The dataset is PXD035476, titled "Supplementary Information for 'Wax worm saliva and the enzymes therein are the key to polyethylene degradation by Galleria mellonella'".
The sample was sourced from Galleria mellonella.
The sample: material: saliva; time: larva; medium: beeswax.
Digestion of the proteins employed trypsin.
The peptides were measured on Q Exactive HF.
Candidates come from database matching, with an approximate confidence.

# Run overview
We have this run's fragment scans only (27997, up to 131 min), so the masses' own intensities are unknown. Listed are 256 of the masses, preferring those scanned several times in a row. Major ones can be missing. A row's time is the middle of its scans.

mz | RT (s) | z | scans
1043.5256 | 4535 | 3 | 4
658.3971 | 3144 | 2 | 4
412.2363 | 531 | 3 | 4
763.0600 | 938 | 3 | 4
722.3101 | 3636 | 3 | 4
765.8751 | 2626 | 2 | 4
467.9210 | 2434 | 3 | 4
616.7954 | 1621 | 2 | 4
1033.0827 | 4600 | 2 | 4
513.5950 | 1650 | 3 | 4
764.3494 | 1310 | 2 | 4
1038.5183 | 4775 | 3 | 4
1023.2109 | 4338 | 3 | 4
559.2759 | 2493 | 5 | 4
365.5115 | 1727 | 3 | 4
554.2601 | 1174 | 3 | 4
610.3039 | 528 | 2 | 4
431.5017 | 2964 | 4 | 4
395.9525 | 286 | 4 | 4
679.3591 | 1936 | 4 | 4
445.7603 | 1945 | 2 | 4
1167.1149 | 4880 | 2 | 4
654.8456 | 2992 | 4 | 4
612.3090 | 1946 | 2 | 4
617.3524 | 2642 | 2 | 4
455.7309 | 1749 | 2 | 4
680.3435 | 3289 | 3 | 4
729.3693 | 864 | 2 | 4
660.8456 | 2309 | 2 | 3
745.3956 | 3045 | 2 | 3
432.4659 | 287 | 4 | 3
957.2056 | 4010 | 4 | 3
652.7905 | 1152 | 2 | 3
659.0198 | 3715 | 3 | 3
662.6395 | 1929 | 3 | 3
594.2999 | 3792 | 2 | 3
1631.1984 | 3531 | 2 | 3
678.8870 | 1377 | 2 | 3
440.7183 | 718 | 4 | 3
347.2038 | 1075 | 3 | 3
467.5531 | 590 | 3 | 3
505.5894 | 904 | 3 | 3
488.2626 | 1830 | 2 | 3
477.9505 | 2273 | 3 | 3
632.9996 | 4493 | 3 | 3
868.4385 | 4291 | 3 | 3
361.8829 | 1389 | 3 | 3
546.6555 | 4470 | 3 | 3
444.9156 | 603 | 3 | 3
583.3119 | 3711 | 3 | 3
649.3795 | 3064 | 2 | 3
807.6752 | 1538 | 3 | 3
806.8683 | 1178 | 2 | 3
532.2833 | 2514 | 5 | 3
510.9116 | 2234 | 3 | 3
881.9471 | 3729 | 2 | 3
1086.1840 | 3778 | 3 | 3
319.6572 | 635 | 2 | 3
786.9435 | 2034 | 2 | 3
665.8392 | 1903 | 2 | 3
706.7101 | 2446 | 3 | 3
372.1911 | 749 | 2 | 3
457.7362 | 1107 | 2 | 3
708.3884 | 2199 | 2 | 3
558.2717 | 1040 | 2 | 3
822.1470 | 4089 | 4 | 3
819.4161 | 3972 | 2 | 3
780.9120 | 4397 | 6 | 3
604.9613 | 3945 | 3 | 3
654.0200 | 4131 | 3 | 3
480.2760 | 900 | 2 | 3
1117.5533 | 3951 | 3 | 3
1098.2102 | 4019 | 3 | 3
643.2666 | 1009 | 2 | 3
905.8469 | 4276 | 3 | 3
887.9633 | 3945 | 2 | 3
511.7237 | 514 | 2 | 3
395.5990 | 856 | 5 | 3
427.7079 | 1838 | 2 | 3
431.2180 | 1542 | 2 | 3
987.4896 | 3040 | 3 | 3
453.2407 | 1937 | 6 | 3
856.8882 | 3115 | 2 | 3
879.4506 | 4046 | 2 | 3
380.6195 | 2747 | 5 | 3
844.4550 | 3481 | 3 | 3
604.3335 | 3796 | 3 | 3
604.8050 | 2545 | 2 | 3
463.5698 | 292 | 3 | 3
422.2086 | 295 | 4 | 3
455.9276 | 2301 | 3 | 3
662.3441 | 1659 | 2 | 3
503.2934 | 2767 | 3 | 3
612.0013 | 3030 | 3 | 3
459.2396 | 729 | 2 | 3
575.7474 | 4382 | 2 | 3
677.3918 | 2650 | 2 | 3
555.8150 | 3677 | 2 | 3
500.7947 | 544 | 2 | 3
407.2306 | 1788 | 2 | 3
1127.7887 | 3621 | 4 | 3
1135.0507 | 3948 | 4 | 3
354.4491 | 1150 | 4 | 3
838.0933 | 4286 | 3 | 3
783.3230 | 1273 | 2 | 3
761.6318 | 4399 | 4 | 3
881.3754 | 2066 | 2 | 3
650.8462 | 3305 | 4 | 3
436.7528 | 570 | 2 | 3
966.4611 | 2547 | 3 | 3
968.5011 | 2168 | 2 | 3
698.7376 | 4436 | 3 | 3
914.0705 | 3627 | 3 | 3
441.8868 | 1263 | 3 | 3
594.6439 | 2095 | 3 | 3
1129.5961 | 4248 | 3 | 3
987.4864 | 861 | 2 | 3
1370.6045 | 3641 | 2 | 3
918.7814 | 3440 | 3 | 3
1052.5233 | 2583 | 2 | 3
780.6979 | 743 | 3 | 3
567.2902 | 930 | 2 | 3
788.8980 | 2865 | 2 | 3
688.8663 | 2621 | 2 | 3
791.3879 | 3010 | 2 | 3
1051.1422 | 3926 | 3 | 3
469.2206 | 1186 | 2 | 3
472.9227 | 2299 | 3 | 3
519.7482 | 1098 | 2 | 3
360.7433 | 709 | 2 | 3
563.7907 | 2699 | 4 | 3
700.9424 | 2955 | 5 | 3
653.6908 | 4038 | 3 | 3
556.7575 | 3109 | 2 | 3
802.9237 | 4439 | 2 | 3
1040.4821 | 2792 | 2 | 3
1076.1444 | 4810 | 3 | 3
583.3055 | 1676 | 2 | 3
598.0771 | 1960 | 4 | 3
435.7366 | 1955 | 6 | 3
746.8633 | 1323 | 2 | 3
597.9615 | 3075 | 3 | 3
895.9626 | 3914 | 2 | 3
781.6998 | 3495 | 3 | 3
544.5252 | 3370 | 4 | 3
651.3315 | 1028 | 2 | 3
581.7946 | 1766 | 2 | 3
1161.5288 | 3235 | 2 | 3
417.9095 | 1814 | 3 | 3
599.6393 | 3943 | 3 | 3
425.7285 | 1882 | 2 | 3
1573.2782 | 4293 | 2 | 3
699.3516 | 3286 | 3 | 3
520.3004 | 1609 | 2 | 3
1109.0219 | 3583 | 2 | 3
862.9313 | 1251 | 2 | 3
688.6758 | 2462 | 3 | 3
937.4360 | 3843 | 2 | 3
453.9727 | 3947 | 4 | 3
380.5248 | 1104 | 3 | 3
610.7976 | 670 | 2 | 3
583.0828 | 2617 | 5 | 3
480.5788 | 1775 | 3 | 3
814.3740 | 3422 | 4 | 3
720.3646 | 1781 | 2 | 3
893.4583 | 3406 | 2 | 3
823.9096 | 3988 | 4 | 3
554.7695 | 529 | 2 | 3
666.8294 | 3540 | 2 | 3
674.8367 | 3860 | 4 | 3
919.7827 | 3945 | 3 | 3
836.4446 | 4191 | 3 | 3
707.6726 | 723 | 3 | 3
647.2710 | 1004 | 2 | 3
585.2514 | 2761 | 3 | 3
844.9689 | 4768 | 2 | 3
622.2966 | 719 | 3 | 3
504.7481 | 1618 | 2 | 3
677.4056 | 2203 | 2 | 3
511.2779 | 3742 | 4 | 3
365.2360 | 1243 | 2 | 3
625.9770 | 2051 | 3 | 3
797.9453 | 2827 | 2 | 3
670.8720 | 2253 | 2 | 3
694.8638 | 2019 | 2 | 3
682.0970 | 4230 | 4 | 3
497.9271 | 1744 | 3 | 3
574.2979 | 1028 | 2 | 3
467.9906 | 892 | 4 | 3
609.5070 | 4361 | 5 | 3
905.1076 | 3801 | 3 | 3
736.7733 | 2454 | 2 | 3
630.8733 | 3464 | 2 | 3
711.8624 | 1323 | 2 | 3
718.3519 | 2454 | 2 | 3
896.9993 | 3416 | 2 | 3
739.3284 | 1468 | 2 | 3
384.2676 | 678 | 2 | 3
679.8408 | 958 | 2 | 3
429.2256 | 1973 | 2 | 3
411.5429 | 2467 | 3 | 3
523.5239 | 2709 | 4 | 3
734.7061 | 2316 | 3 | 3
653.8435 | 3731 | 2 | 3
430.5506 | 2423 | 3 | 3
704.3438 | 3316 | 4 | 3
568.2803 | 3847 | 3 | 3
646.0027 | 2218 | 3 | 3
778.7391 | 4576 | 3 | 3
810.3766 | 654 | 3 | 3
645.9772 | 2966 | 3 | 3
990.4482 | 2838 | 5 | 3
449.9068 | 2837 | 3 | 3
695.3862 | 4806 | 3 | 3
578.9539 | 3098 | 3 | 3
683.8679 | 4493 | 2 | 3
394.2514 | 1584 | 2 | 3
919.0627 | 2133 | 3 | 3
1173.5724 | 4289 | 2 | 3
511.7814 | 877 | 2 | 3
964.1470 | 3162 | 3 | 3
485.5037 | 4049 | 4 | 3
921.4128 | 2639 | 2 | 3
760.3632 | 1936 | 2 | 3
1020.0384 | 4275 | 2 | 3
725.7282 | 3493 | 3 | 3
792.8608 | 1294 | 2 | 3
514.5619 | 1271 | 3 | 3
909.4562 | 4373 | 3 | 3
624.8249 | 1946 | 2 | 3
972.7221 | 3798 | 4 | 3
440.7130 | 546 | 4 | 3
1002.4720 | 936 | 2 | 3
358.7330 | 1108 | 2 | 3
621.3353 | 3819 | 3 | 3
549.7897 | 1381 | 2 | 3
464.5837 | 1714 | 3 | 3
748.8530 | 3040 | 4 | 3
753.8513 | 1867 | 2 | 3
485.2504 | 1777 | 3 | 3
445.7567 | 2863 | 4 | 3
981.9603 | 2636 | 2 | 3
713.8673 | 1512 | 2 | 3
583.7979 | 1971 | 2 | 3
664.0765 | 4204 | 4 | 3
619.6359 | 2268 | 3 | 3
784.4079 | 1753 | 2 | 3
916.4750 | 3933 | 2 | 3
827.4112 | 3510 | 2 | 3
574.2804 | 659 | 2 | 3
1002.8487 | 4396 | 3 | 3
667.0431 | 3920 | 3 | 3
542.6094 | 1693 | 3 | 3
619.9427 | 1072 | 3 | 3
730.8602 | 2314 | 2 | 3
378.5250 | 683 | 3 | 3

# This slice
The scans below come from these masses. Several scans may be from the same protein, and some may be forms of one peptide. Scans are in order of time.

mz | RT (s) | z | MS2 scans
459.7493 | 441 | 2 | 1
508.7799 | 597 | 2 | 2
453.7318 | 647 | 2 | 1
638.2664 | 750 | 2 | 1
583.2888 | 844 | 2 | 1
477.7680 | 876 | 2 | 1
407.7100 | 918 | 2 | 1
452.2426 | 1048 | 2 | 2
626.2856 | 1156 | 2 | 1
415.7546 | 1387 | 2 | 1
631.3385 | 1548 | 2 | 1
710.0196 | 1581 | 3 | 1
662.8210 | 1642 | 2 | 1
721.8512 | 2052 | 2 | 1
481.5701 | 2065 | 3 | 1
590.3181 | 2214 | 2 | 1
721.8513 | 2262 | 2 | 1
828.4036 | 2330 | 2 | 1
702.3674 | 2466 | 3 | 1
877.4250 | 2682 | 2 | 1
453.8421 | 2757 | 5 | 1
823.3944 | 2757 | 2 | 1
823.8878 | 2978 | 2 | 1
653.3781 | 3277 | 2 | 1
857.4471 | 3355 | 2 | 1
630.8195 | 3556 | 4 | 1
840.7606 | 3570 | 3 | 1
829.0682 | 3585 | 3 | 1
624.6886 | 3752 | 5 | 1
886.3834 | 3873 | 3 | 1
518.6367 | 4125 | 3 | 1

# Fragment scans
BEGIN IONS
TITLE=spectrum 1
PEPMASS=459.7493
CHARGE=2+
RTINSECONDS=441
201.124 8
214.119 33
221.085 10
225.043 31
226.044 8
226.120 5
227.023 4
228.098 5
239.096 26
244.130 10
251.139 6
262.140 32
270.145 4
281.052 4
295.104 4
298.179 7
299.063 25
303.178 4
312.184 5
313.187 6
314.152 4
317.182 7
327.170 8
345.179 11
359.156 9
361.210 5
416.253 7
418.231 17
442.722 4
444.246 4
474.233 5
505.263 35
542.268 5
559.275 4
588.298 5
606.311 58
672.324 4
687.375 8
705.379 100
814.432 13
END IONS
Putative peptide: NVVTSGVDK, very high
Source protein: Perilipin-4 isoform X1 (LOC113520983, A0A6J3C1A5)
Assignments: 201.124: VT internal, 214.119: b2, 244.130: y2-H2O, 262.140: y2, 313.187: b3, 345.179: VTSG internal, 359.156: SGVD internal, 361.210: y3, 418.231: y4, 505.263: y5, 588.298: y6-H2O, 606.311: y6, 687.375: y7-H2O, 705.379: y7

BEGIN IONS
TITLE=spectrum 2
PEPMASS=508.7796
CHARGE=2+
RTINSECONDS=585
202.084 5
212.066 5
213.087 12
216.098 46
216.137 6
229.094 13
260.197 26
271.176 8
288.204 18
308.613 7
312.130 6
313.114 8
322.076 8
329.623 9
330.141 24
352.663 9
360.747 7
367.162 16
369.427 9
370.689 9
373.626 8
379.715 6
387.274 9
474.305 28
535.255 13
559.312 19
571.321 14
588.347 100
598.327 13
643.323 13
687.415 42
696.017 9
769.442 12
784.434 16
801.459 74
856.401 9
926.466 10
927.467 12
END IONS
Putative peptide: TNNVNSVIR, very high
Source protein: Alpha-mannosidase (LOC113511409, A0ABM3MAW4)
Assignments: 202.084: NS internal, 216.098: b2, 229.094: NN internal, 271.176: y2-NH3, 288.204: y2, 312.130: b3-H2O, 313.114: b3-NH3, 330.141: b3, 387.274: y3, 474.305: y4, 571.321: y5-NH3, 588.347: y5, 687.415: y6, 784.434: y7-NH3, 801.459: y7

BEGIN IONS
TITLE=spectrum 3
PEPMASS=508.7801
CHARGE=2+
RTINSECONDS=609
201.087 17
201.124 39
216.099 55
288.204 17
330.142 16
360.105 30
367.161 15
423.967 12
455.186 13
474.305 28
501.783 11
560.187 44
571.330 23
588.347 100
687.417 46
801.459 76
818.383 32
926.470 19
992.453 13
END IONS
The same precursor as scan 2 and at about the same time. Recurring here: that scan's b2, b3, y2, y4, y5, y6 and y7.
Putative peptide: TNNVNSVIR, very high
Source protein: Alpha-mannosidase (LOC113511409, A0ABM3MAW4)
Assignments: 216.099: b2, 288.204: y2, 330.142: b3, 474.305: y4, 588.347: y5, 687.417: y6, 801.459: y7

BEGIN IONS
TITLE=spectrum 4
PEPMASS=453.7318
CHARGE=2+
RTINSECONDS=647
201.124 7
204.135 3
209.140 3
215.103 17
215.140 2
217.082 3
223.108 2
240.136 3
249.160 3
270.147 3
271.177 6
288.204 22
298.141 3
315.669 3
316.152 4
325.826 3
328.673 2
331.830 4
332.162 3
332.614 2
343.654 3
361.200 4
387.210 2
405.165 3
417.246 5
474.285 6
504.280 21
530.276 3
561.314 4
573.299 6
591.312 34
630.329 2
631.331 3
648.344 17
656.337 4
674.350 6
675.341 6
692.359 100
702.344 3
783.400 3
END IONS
Putative peptide: DVTSSELR, very high
Source protein: Small ribosomal subunit protein eS1 (Rps3A, A0A3G1T1D4)
Assignments: 201.124: VT internal, 215.103: b2, 217.082: SE internal, 271.177: y2-NH3, 288.204: y2, 298.141: b3-H2O, 316.152: b3, 387.210: y7-H2O²⁺, 405.165: TSSE internal, 417.246: y3, 504.280: y4, 573.299: y5-H2O, 591.312: y5, 674.350: y6-H2O, 692.359: y6

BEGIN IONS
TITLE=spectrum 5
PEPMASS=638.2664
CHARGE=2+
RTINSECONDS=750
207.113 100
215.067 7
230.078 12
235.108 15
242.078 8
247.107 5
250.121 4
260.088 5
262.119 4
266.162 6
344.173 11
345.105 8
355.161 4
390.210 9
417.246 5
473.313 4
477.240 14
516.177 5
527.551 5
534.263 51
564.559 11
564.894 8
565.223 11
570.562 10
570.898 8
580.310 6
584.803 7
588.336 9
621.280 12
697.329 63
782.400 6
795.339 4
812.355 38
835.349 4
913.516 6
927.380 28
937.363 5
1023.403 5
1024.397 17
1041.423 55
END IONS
Putative peptide: SFNDDYGSSQR, very high
Source protein: Alpha-mannosidase (LOC113511409, A0ABM3MAW4)
Assignments: 207.113: a2, 230.078: ND internal, 235.108: b2, 262.119: FN internal, 345.105: NDD internal, 390.210: y3, 477.240: y4, 534.263: y5, 697.329: y6, 812.355: y7, 927.380: y8, 1023.403: y9-H2O, 1024.397: y9-NH3, 1041.423: y9

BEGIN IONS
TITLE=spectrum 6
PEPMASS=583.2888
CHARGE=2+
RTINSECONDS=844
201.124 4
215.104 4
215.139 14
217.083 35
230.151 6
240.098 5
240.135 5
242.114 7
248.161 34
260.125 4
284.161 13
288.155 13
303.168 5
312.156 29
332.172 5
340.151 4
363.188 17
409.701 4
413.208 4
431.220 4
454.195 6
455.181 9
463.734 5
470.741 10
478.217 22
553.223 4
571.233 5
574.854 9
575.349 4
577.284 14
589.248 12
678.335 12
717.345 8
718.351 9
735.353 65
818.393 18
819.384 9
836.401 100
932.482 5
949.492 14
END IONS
Putative peptide: DTITGTVDDTK, high
Source protein: Perilipin-4 isoform X1 (LOC113520983, A0A6J3C1A5)
Assignments: 201.124: TV internal, 215.104: VD internal, 215.139: TI internal, 217.083: b2, 230.151: y2-H2O, 242.114: TGT-H2O internal, 248.161: y2, 260.125: TGT internal, 312.156: b3-H2O, 363.188: y3, 409.701: y8-H2O²⁺, 413.208: b4-H2O, 478.217: y4, 577.284: y5, 678.335: y6, 717.345: y7-H2O, 735.353: y7, 818.393: y8-H2O, 836.401: y8, 949.492: y9

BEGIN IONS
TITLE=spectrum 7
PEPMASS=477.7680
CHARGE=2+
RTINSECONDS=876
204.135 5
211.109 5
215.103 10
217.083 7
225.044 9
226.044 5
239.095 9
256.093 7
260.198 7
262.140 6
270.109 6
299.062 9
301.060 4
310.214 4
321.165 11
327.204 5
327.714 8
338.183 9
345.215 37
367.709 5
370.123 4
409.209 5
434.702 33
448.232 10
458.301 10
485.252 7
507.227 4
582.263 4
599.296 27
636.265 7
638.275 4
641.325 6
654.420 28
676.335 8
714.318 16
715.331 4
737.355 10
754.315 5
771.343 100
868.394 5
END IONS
Putative peptide: DANPVLPTK, high
Source protein: Alpha-mannosidase (LOC113511409, A0ABM3MAW4)
Assignments: 327.204: y3-H2O, 327.714: y6²⁺, 345.215: y3, 458.301: y4, 654.420: y6

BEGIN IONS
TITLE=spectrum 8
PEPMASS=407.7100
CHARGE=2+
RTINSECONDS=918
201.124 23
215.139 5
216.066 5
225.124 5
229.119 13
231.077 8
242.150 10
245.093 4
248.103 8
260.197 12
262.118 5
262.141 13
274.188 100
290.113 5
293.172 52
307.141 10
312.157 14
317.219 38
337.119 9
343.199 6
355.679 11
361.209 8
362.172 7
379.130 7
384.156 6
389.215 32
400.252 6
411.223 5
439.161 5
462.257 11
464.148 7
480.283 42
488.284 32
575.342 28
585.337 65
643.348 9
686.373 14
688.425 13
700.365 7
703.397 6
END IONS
Putative peptide: no reliable match

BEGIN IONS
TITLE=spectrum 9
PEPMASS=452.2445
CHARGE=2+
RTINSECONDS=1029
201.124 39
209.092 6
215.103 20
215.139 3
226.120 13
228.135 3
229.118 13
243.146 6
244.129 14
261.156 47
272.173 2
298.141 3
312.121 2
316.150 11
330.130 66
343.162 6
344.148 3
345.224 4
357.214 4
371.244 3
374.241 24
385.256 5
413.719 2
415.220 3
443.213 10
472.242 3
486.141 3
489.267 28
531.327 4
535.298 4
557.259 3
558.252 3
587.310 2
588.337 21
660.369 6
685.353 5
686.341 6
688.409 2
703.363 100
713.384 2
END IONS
Putative peptide: SIDVDLNK, very high
Source protein: Alpha-mannosidase (LOC113511409, A0ABM3MAW4)
Assignments: 201.124: b2, 215.103: DV internal, 228.135: LN internal, 229.118: ID internal, 243.146: y2-H2O, 244.129: y2-NH3, 261.156: y2, 298.141: b3-H2O, 316.150: b3, 330.130: DVD internal, 343.162: DLN internal, 357.214: y3-NH3, 374.241: y3, 415.220: b4, 443.213: IDVD internal, 472.242: y4-NH3, 489.267: y4, 588.337: y5, 685.353: y6-H2O, 686.341: y6-NH3, 703.363: y6

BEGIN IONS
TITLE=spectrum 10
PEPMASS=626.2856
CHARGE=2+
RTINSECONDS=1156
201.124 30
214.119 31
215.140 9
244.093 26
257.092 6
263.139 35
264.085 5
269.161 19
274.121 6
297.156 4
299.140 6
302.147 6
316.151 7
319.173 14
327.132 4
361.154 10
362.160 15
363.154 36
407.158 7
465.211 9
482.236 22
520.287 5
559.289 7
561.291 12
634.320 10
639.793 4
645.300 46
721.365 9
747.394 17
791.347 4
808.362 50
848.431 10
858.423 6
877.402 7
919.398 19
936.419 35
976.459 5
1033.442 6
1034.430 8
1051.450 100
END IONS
Putative peptide: TVDQYYYGSR, very high
Source protein: Alpha-mannosidase (LOC113511409, A0ABM3MAW4)
Assignments: 201.124: b2, 244.093: DQ internal, 299.140: YY-CO internal, 302.147: y3-NH3, 316.151: b3, 319.173: y3, 327.132: YY internal, 407.158: DQY internal, 465.211: y4-NH3, 482.236: y4, 645.300: y5, 808.362: y6, 919.398: y7-NH3, 936.419: y7, 1033.442: y8-H2O, 1034.430: y8-NH3, 1051.450: y8

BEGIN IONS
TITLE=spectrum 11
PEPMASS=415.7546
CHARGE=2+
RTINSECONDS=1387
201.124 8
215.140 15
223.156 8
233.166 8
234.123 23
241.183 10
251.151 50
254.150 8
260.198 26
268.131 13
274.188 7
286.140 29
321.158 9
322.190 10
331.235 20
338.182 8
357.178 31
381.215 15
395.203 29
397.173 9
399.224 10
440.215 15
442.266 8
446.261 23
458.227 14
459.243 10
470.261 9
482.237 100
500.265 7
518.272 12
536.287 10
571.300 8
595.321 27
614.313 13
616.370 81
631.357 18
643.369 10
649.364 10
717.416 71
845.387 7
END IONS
Putative peptide: LTGIDALK, very high
Source protein: T-complex protein 1 subunit epsilon (LOC113515898, A0A6J1WTW7)
Assignments: 215.140: b2, 254.150: b3-H2O, 260.198: y2, 286.140: GID internal, 331.235: y3, 357.178: GIDA internal, 446.261: y4, 616.370: y6, 717.416: y7

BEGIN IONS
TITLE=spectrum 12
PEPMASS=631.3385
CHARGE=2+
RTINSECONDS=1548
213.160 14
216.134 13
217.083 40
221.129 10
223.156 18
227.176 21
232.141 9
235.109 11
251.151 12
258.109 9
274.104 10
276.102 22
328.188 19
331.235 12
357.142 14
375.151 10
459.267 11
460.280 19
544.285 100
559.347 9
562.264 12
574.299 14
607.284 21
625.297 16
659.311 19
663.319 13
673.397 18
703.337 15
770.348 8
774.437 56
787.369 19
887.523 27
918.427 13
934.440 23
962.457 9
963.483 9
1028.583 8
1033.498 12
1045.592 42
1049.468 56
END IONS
Putative peptide: SEGTLTNVEALK, very high
Source protein: Alpha-mannosidase (LOC113511409, A0ABM3MAW4)
Assignments: 217.083: b2, 274.104: b3, 331.235: y3, 357.142: b4-H2O, 375.151: b4, 460.280: y4, 559.347: y5, 673.397: y6, 774.437: y7, 887.523: y8, 1045.592: y10

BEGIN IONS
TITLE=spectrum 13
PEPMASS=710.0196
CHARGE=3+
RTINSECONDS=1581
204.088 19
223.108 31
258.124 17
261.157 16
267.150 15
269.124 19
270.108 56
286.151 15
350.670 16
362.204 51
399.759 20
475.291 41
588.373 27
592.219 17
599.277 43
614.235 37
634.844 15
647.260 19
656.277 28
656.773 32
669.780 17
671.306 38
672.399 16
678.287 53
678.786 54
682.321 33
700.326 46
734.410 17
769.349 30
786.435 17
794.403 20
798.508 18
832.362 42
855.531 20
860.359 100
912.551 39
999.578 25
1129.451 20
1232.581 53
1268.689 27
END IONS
Putative peptide: ERPTDTC(+57.02)PGDSGGPLLITNK, very high
Source protein: Clotting factor G beta subunit-like isoform X1 (LOC113518686, A0ABM3N0R0)
Assignments: 261.157: y2, 269.124: b2-NH3, 270.108: PGD internal, 286.151: b2, 350.670: b6²⁺, 362.204: y3, 399.759: y7²⁺, 475.291: y4, 588.373: y5, 599.277: b5, 634.844: y13²⁺, 656.773: b13-H2O²⁺, 682.321: b6-H2O, 700.326: b6, 798.508: y7, 832.362: a7, 855.531: y8, 860.359: b7, 912.551: y9, 999.578: y10, 1129.451: b10, 1268.689: y13

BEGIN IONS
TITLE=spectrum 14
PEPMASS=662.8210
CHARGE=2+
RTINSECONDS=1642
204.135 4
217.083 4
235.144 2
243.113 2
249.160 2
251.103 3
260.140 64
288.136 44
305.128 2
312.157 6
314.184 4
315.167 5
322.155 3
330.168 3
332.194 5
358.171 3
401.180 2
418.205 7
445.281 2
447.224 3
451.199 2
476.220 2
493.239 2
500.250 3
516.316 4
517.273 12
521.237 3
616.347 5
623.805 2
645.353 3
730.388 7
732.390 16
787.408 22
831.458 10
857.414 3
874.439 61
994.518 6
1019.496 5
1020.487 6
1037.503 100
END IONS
Putative peptide: TWYSGNVVQDR, very high
Source protein: Trypsin 3A1-like (LOC113514900, A0A6J1WK98)
Assignments: 251.103: YS internal, 260.140: a2, 288.136: b2, 358.171: SGNV internal, 401.180: y3-NH3, 418.205: y3, 451.199: b3, 500.250: y4-NH3, 517.273: y4, 616.347: y5, 730.388: y6, 787.408: y7, 857.414: y8-NH3, 874.439: y8, 1019.496: y9-H2O, 1020.487: y9-NH3, 1037.503: y9

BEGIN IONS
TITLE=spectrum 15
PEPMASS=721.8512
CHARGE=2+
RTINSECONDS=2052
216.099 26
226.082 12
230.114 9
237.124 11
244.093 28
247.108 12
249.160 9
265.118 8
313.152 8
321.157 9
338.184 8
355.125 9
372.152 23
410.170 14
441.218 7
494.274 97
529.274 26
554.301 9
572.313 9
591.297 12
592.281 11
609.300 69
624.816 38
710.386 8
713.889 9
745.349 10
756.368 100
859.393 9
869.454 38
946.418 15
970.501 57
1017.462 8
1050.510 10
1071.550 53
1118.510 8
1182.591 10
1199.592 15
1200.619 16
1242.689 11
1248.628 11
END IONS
Putative peptide: NEQTTLFN(+0.98)GVYR, very high
Source protein: Antichymotrypsin-2 isoform X9 (SPN9, A0A3G1T1E7)
Assignments: 216.099: a2, 226.082: b2-H2O, 230.114: QT internal, 244.093: b2, 321.157: y2-NH3, 338.184: y2, 355.125: b3-NH3, 372.152: b3, 494.274: y4, 591.297: y10-H2O²⁺, 609.300: y5, 756.368: y6, 869.454: y7, 970.501: y8, 1071.550: y9, 1182.591: y10-NH3

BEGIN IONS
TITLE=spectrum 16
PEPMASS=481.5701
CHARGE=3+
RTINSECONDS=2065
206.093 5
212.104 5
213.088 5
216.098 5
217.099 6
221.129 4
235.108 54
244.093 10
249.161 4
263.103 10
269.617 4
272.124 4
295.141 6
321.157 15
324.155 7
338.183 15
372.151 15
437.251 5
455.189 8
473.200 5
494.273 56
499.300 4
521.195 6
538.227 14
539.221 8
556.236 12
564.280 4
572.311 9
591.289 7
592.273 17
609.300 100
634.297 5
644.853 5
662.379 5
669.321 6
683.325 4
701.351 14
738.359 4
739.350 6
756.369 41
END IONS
The same neutral mass as scan 15, in a different charge state and at about the same time. Shared peaks include scan 15's b2, b3, y2, y4, y5 and y6.
Putative peptide: NEQTTLFN(+0.98)GVYR, very high
Source protein: Antichymotrypsin-2 isoform X9 (SPN9, A0A3G1T1E7)
Assignments: 216.098: a2, 235.108: FN(+0.98)-CO internal, 244.093: b2, 263.103: FN(+0.98) internal, 272.124: N(+0.98)GV internal, 321.157: y2-NH3, 338.183: y2, 372.151: b3, 437.251: y3, 455.189: b4-H2O, 473.200: b4, 494.273: y4, 556.236: b5-H2O, 592.273: y5-NH3, 609.300: y5, 669.321: b6-H2O, 756.369: y6

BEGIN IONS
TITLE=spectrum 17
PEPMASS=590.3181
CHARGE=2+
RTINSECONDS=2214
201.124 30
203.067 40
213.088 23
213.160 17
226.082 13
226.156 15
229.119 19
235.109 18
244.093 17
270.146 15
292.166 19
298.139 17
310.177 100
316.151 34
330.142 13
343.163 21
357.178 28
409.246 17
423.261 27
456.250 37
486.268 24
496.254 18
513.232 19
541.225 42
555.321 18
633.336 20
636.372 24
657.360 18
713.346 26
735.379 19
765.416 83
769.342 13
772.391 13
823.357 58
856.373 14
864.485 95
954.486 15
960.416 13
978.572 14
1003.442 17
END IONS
Putative peptide: SDIVENLVYK, very high
Source protein: Clotting factor G beta subunit-like isoform X1 (LOC113518686, A0ABM3N0R0)
Assignments: 203.067: b2, 292.166: y2-H2O, 298.139: b3-H2O, 310.177: y2, 316.151: b3, 343.163: VEN internal, 357.178: ENL internal, 409.246: y3, 456.250: IVEN internal, 636.372: y5, 765.416: y6, 864.485: y7

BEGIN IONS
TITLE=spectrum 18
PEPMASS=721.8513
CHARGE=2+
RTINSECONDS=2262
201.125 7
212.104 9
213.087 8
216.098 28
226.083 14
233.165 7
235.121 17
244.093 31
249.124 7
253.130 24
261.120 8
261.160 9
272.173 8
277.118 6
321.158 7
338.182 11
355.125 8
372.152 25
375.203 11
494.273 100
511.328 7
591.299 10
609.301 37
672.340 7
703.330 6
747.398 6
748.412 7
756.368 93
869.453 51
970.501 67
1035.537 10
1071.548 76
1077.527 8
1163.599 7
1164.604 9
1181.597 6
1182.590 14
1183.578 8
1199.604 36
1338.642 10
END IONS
The same precursor as scan 15, but 4 min later. The peaks in common include that scan's b3, y2, y4, y5, y6, y7, y8 and y9.
Putative peptide: NEQTTLFN(+0.98)GVYR, very high
Source protein: Antichymotrypsin-2 isoform X9 (SPN9, A0A3G1T1E7)
Assignments: 216.098: a2, 226.083: b2-H2O, 233.165: LF-CO internal, 244.093: b2, 261.160: LF internal, 321.158: y2-NH3, 338.182: y2, 355.125: b3-NH3, 372.152: b3, 494.273: y4, 591.299: y10-H2O²⁺, 609.301: y5, 756.368: y6, 869.453: y7, 970.501: y8, 1071.548: y9, 1181.597: y10-H2O, 1182.590: y10-NH3, 1199.604: y10

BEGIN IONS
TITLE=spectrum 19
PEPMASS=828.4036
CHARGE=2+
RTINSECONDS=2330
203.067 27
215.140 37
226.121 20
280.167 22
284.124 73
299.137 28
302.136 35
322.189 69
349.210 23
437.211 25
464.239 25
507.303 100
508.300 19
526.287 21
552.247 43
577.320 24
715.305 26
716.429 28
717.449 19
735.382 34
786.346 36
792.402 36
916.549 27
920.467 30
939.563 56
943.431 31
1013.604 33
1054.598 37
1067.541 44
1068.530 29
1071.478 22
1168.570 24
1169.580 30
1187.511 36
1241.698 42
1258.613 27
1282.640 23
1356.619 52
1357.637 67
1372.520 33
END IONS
Putative peptide: DSVANTFQNTLDTTK at M+1, very high
Source protein: Perilipin-4 isoform X1 (LOC113520983, A0A6J3C1A5)
Assignments: 203.067: b2, 284.124: b3-H2O, 302.136: b3, 349.210: y3, 464.239: y4, 577.320: y5, 792.402: y7, 920.467: y8, 1067.541: y9, 1168.570: y10, 1169.580: y10 isotope, 1282.640: y11

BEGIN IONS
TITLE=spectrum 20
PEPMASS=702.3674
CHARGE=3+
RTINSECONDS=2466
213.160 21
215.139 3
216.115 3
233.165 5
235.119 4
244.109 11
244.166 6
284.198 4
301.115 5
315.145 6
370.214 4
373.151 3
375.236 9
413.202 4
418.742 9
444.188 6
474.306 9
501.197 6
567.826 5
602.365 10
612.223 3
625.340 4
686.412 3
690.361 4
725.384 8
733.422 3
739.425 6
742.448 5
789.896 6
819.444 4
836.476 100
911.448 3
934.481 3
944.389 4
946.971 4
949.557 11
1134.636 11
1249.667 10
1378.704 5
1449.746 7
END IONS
Putative peptide: IVAGWEAEDGQIPHQVSLR, very high
Source protein: Trypsin 3A1-like (LOC113514900, A0A6J1WK98)
Assignments: 213.160: b2, 216.115: GW-CO internal, 235.119: PH internal, 244.109: GW internal, 284.198: b3, 301.115: DGQ internal, 315.145: AGW internal, 370.214: y6²⁺, 373.151: GWE internal, 375.236: y3, 418.742: y7²⁺, 444.188: AGWE internal, 474.306: y4, 567.826: y10²⁺, 602.365: y5, 625.340: y11²⁺, 725.384: y13²⁺, 739.425: y6, 789.896: y14²⁺, 819.444: y7-NH3, 836.476: y7, 911.448: y16²⁺, 946.971: y17²⁺, 949.557: y8, 1134.636: y10, 1249.667: y11, 1378.704: y12, 1449.746: y13

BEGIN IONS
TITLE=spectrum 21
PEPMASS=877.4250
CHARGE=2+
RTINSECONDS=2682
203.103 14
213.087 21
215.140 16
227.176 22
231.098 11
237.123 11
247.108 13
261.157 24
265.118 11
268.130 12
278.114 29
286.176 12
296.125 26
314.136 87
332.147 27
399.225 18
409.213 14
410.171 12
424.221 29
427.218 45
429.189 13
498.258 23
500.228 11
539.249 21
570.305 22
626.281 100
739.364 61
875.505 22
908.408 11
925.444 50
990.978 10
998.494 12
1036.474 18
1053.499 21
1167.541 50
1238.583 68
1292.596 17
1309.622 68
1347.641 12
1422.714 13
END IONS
Putative peptide: ETTLAANQWLSDYNK, very high
Source protein: Alpha-mannosidase (LOC113511409, A0ABM3MAW4)
Assignments: 203.103: a2, 213.087: b2-H2O, 215.140: TL internal, 231.098: b2, 261.157: y2, 278.114: YN internal, 286.176: TLA internal, 314.136: b3-H2O, 332.147: b3, 424.221: y3, 427.218: b4-H2O, 429.189: NQW internal, 498.258: b5-H2O, 500.228: ANQW internal, 539.249: y4, 626.281: y5, 739.364: y6, 925.444: y7, 1036.474: y8-NH3, 1053.499: y8, 1167.541: y9, 1238.583: y10, 1292.596: y11-NH3, 1309.622: y11, 1422.714: y12

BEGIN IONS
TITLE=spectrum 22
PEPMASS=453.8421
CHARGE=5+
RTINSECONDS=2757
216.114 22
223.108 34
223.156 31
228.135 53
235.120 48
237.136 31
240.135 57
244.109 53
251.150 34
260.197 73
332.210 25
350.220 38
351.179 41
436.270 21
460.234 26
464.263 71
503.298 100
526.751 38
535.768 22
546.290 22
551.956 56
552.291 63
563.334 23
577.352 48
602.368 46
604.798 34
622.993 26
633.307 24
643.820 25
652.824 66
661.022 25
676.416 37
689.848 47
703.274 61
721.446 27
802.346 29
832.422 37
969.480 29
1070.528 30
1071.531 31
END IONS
Putative peptide: DGLLNVHIVPHTHDDVGWLK, high
Source protein: Alpha-mannosidase (LOC113511409, A0ABM3MAW4)
Assignments: 260.197: y2, 350.220: VHI internal, 351.179: NVH internal, 464.263: LNVH internal, 503.298: y4, 535.768: y9²⁺, 551.956: y14³⁺, 552.291: y14³⁺ isotope, 602.368: y5, 622.993: y16³⁺, 643.820: y11-H2O²⁺, 652.824: y11²⁺, 832.422: y7, 969.480: y8, 1070.528: y9, 1071.531: y9 isotope

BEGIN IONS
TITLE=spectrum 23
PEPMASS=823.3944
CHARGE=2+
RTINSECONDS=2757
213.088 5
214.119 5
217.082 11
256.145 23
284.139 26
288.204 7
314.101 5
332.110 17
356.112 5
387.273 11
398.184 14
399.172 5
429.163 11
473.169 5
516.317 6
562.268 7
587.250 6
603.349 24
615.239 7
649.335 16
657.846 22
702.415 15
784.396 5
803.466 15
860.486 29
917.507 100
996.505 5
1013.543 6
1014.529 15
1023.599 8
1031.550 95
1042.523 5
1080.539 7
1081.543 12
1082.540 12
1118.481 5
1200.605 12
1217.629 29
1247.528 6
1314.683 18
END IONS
Putative peptide: TDDPWNGGTVSEVLR, very high
Source protein: Trypsin 3A1-like (LOC113514900, A0A6J1WK98)
Assignments: 213.088: DP internal, 217.082: b2, 256.145: PW-CO internal, 284.139: PW internal, 288.204: y2, 314.101: b3-H2O, 332.110: b3, 387.273: y3, 398.184: PWN internal, 429.163: b4, 516.317: y4, 587.250: a5, 603.349: y5, 615.239: b5, 649.335: y12-NH3²⁺, 657.846: y12²⁺, 702.415: y6, 803.466: y7, 860.486: y8, 917.507: y9, 1013.543: y10-H2O, 1014.529: y10-NH3, 1031.550: y10, 1200.605: y11-NH3, 1217.629: y11, 1314.683: y12

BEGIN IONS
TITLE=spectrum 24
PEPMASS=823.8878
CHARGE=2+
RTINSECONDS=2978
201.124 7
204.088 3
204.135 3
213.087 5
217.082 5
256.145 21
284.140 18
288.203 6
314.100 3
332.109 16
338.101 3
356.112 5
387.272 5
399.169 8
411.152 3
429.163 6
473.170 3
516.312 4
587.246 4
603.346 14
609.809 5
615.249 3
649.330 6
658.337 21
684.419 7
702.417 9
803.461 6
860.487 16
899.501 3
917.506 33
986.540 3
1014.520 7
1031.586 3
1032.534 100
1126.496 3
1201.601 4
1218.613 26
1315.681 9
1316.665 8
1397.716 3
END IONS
Against scan 23, the neutral mass is about 0.99 Da heavier. Shared peaks include scan 23's y2, y3, y4, y5, y6, y7, y8 and y9. Moved by the same mass, divided by the ion's charge: that scan's y10 to 1032.534, y11 to 1218.613, y12²⁺ to 658.337.
Putative peptide: TDDPWN(+0.98)GGTVSEVLR, very high
Source protein: Trypsin 3A1-like (LOC113514900, A0A6J1WK98)
Assignments: 201.124: TV internal, 213.087: DP internal, 217.082: b2, 256.145: PW-CO internal, 284.140: PW internal, 288.203: y2, 314.100: b3-H2O, 332.109: b3, 387.272: y3, 399.169: DPW internal, 411.152: b4-H2O, 429.163: b4, 516.312: y4, 603.346: y5, 609.809: y11²⁺, 649.330: y12-H2O²⁺, 658.337: y12²⁺, 702.417: y6, 803.461: y7, 860.487: y8, 899.501: y9-H2O, 917.506: y9, 1014.520: y10-H2O, 1032.534: y10, 1218.613: y11

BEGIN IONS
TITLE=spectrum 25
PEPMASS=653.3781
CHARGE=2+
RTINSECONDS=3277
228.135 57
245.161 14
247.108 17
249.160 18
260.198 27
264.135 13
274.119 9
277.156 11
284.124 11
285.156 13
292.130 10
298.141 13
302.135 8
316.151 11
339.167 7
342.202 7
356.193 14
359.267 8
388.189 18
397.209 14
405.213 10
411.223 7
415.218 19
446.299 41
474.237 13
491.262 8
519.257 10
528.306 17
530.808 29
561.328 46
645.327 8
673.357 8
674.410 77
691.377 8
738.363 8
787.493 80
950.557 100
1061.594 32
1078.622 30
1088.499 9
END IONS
Putative peptide: AGVQYILDSVIK, very high
Source protein: Alpha-mannosidase (LOC113511409, A0ABM3MAW4)
Assignments: 228.135: b3, 249.160: YI-CO internal, 260.198: y2, 264.135: QY-CO internal, 277.156: YI internal, 284.124: DSV-H2O internal, 285.156: GVQ internal, 292.130: QY internal, 298.141: LDS-H2O internal, 302.135: DSV internal, 316.151: LDS internal, 339.167: b4-NH3, 342.202: ILD internal, 356.193: b4, 359.267: y3, 405.213: QYI internal, 415.218: LDSV internal, 446.299: y4, 491.262: a5, 519.257: b5, 530.808: y9-H2O²⁺, 561.328: y5, 674.410: y6, 787.493: y7, 950.557: y8, 1061.594: y9-NH3, 1078.622: y9

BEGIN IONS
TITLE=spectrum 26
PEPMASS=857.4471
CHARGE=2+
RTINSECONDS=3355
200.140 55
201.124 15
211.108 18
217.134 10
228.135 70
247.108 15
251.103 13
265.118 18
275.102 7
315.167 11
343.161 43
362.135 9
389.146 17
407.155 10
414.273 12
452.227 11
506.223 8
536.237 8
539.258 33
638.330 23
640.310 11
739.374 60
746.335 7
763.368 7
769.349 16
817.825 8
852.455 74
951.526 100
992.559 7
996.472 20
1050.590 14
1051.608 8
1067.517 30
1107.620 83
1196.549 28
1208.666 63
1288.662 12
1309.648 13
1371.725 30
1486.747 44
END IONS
Putative peptide: NLDYTGVVLTVSGYGR, very high
Source protein: Trypsin 3A1-like (LOC113514900, A0A6J1WK98)
Assignments: 200.140: a2, 201.124: TV internal, 211.108: b2-NH3, 228.135: b2, 247.108: YT-H2O internal, 265.118: YT internal, 315.167: a3, 343.161: b3, 452.227: y4, 506.223: b4, 539.258: y5, 638.330: y6, 739.374: y7, 746.335: b7-NH3, 763.368: b7, 852.455: y8, 951.526: y9, 1050.590: y10, 1107.620: y11, 1208.666: y12, 1371.725: y13, 1486.747: y14

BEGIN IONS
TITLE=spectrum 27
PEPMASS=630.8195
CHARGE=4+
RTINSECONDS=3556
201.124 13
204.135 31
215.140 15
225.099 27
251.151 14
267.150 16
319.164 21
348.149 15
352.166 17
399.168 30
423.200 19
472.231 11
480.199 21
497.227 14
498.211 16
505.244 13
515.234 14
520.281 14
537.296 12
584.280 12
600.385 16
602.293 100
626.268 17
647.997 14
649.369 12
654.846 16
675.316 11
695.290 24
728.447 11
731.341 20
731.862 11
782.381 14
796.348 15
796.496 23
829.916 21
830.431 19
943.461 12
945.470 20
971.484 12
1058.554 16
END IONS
Putative peptide: HSWSQSTIDGIHLLTLEPWDGK, very high
Source protein: Alpha-mannosidase (LOC113511409, A0ABM3MAW4)
Assignments: 204.135: y2, 215.140: TI internal, 225.099: b2, 251.151: IH internal, 319.164: y3, 348.149: b6-H2O²⁺, 399.168: b7-NH3²⁺, 423.200: DGIH internal, 480.199: b4-H2O, 498.211: b4, 505.244: y4, 584.280: y5-H2O, 602.293: y5, 626.268: b5, 654.846: y11²⁺, 675.316: b12²⁺, 695.290: b6-H2O, 731.341: y6, 731.862: b13²⁺, 796.348: b7-H2O, 829.916: b15-H2O²⁺, 945.470: y8, 1058.554: y9

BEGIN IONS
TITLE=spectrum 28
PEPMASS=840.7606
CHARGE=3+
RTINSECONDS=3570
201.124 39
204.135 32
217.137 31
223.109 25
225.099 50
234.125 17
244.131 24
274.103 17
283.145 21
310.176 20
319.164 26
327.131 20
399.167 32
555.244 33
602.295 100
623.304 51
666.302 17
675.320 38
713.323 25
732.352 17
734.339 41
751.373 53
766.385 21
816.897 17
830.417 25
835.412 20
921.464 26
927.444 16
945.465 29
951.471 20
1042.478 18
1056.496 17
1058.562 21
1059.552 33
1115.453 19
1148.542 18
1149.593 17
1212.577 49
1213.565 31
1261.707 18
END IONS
Same neutral mass as scan 27, in a different charge state and at about the same time. Recurring here: that scan's b2, b12²⁺, y2, y3, y5, y8 and y9.
Putative peptide: HSWSQSTIDGIHLLTLEPWDGK, high
Source protein: Alpha-mannosidase (LOC113511409, A0ABM3MAW4)
Assignments: 204.135: y2, 225.099: b2, 319.164: y3, 399.167: b7-NH3²⁺, 602.295: y5, 666.302: b12-H2O²⁺, 675.320: b12²⁺, 713.323: y6-H2O, 830.417: b15-NH3²⁺, 927.444: b8, 945.465: y8, 951.471: b17-NH3²⁺, 1042.478: b9, 1058.562: y9, 1212.577: b11

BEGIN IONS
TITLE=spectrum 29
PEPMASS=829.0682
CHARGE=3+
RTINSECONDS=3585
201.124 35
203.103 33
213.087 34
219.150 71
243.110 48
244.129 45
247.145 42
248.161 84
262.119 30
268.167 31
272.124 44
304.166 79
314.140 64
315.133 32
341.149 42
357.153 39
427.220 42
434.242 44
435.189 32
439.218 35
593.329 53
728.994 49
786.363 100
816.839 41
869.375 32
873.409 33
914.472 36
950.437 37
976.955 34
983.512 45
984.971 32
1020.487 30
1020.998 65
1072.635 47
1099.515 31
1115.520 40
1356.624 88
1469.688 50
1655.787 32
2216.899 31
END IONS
Putative peptide: ETTLAANQWLSDYNKWEWTK at M+1, high
Source protein: Alpha-mannosidase (LOC113511409, A0ABM3MAW4)
Assignments: 203.103: a2, 213.087: b2-H2O, 248.161: y2, 427.220: b4-H2O, 434.242: y3, 984.971: y15²⁺, 1020.487: y16²⁺, 1356.624: y10, 1655.787: y12

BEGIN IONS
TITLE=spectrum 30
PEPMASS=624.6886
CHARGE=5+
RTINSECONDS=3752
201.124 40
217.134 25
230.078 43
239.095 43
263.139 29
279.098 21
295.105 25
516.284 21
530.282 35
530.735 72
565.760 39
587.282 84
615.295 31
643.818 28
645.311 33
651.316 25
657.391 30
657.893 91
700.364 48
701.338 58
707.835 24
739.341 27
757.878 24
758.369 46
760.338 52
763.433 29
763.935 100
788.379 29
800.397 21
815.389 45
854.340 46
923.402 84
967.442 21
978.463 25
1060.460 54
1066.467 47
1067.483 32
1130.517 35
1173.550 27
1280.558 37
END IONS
Putative peptide: unknown

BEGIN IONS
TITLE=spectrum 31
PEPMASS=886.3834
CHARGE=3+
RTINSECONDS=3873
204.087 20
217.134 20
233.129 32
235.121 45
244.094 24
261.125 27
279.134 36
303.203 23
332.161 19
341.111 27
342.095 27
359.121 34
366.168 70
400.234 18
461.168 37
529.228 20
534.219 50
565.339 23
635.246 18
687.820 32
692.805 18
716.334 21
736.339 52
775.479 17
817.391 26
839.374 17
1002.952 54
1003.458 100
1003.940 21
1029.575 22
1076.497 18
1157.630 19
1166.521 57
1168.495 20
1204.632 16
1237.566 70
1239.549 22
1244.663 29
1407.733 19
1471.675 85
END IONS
Putative peptide: QDDFFPYASDPHAYWTGYFSSR, very high
Source protein: Alpha-mannosidase (LOC113511409, A0ABM3MAW4)
Assignments: 233.129: PY-CO internal, 235.121: PH internal, 244.094: b2, 261.125: PY internal, 332.161: y3-NH3, 341.111: b3-H2O, 342.095: b3-NH3, 359.121: b3, 534.219: PYASD internal, 635.246: b5-H2O, 687.820: y11²⁺, 716.334: y6, 736.339: y12²⁺, 817.391: y7, 1002.952: y17²⁺, 1003.458: y8, 1076.497: y18²⁺, 1166.521: y9, 1237.566: y10, 1471.675: y12

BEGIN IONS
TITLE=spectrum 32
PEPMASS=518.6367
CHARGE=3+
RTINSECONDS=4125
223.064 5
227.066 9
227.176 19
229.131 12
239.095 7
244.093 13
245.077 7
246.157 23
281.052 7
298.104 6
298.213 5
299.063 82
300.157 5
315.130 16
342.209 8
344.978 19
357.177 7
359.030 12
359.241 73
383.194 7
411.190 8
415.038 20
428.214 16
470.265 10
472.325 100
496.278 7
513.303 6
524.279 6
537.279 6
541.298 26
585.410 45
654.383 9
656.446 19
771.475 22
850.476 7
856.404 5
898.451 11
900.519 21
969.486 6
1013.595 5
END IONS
Putative peptide: LLDQAIEDALIIAR, very high
Source protein: Alpha-mannosidase (LOC113511409, A0ABM3MAW4)
Assignments: 227.066: ED-H2O internal, 227.176: b2, 229.131: y2-NH3, 244.093: DQ internal, 245.077: ED internal, 246.157: y2, 298.213: ALI internal, 300.157: DAL internal, 315.130: DQA internal, 357.177: LDQ internal, 359.241: y3, 428.214: LDQA internal, 470.265: b4, 472.325: y4, 513.303: a5, 524.279: b5-NH3, 541.298: b5, 585.410: y5, 654.383: b6, 656.446: y6, 771.475: y7, 898.451: b8, 900.519: y8, 969.486: b9, 1013.595: y9

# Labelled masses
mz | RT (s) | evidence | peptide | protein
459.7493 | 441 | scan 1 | NVVTSGVDK | Perilipin-4 isoform X1 (A0A6J3C1A5)
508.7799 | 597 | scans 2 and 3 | TNNVNSVIR | Alpha-mannosidase (A0ABM3MAW4)
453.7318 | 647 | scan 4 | DVTSSELR | Rps3A
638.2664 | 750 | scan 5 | SFNDDYGSSQR | Alpha-mannosidase (A0ABM3MAW4)
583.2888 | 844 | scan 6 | DTITGTVDDTK | Perilipin-4 isoform X1 (A0A6J3C1A5)
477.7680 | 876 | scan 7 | DANPVLPTK | Alpha-mannosidase (A0ABM3MAW4)
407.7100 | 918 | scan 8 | unlabelled | -
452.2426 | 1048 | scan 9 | SIDVDLNK | Alpha-mannosidase (A0ABM3MAW4)
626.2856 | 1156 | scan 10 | TVDQYYYGSR | Alpha-mannosidase (A0ABM3MAW4)
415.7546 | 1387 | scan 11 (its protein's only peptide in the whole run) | LTGIDALK | T-complex protein 1 subunit epsilon (A0A6J1WTW7) (rests on one peptide)
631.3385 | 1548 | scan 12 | SEGTLTNVEALK | Alpha-mannosidase (A0ABM3MAW4)
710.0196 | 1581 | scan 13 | ERPTDTC(+57.02)PGDSGGPLLITNK | Clotting factor G beta subunit-like isoform X1 (A0ABM3N0R0)
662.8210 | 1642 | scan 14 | TWYSGNVVQDR | Trypsin 3A1-like (A0A6J1WK98)
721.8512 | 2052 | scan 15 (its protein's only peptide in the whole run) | NEQTTLFN(+0.98)GVYR | SPN9 (rests on one peptide)
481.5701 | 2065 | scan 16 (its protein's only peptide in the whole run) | NEQTTLFN(+0.98)GVYR | SPN9 (rests on one peptide)
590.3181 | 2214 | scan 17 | SDIVENLVYK | Clotting factor G beta subunit-like isoform X1 (A0ABM3N0R0)
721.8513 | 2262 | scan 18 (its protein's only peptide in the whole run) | NEQTTLFN(+0.98)GVYR | SPN9 (rests on one peptide)
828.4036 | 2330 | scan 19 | DSVANTFQNTLDTTK at M+1 | Perilipin-4 isoform X1 (A0A6J3C1A5)
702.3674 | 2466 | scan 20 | IVAGWEAEDGQIPHQVSLR | Trypsin 3A1-like (A0A6J1WK98)
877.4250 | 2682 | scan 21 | ETTLAANQWLSDYNK | Alpha-mannosidase (A0ABM3MAW4)
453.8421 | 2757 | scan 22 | DGLLNVHIVPHTHDDVGWLK | Alpha-mannosidase (A0ABM3MAW4)
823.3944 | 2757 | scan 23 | TDDPWNGGTVSEVLR | Trypsin 3A1-like (A0A6J1WK98)
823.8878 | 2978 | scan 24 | TDDPWN(+0.98)GGTVSEVLR | Trypsin 3A1-like (A0A6J1WK98)
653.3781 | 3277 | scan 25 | AGVQYILDSVIK | Alpha-mannosidase (A0ABM3MAW4)
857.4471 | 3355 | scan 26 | NLDYTGVVLTVSGYGR | Trypsin 3A1-like (A0A6J1WK98)
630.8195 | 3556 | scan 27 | HSWSQSTIDGIHLLTLEPWDGK | Alpha-mannosidase (A0ABM3MAW4)
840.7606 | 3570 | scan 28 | HSWSQSTIDGIHLLTLEPWDGK | Alpha-mannosidase (A0ABM3MAW4)
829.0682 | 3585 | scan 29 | ETTLAANQWLSDYNKWEWTK at M+1 | Alpha-mannosidase (A0ABM3MAW4)
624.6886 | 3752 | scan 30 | unlabelled | -
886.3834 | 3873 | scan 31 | QDDFFPYASDPHAYWTGYFSSR | Alpha-mannosidase (A0ABM3MAW4)
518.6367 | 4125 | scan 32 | LLDQAIEDALIIAR | Alpha-mannosidase (A0ABM3MAW4)

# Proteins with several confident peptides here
- Scans 1, 6 and 19: 3 peptides of Perilipin-4 isoform X1 (LOC113520983, A0A6J3C1A5). These scans cover residues 459-467, 477-491 and 572-582 of its 1030 residues.
- Scans 2, 3, 5, 7, 9, 10, 12, 21, 22, 25, 27, 28, 29, 31 and 32: 13 peptides of Alpha-mannosidase (LOC113511409, A0ABM3MAW4). These scans cover residues 43-72, 78-89, 348-378, 443-456, 802-810, 959-970, 997-1018, 1032-1039, 1051-1070 and 1077-1087 of its 1125 residues.
- Scans 13 and 17: 2 peptides of Clotting factor G beta subunit-like isoform X1 (LOC113518686, A0ABM3N0R0). These scans cover residues 215-224 and 332-351 of its 393 residues.
- Scans 14, 20, 23, 24 and 26: 4 peptides of Trypsin 3A1-like (LOC113514900, A0A6J1WK98). These scans cover residues 43-61, 160-190 and 204-214 of its 317 residues.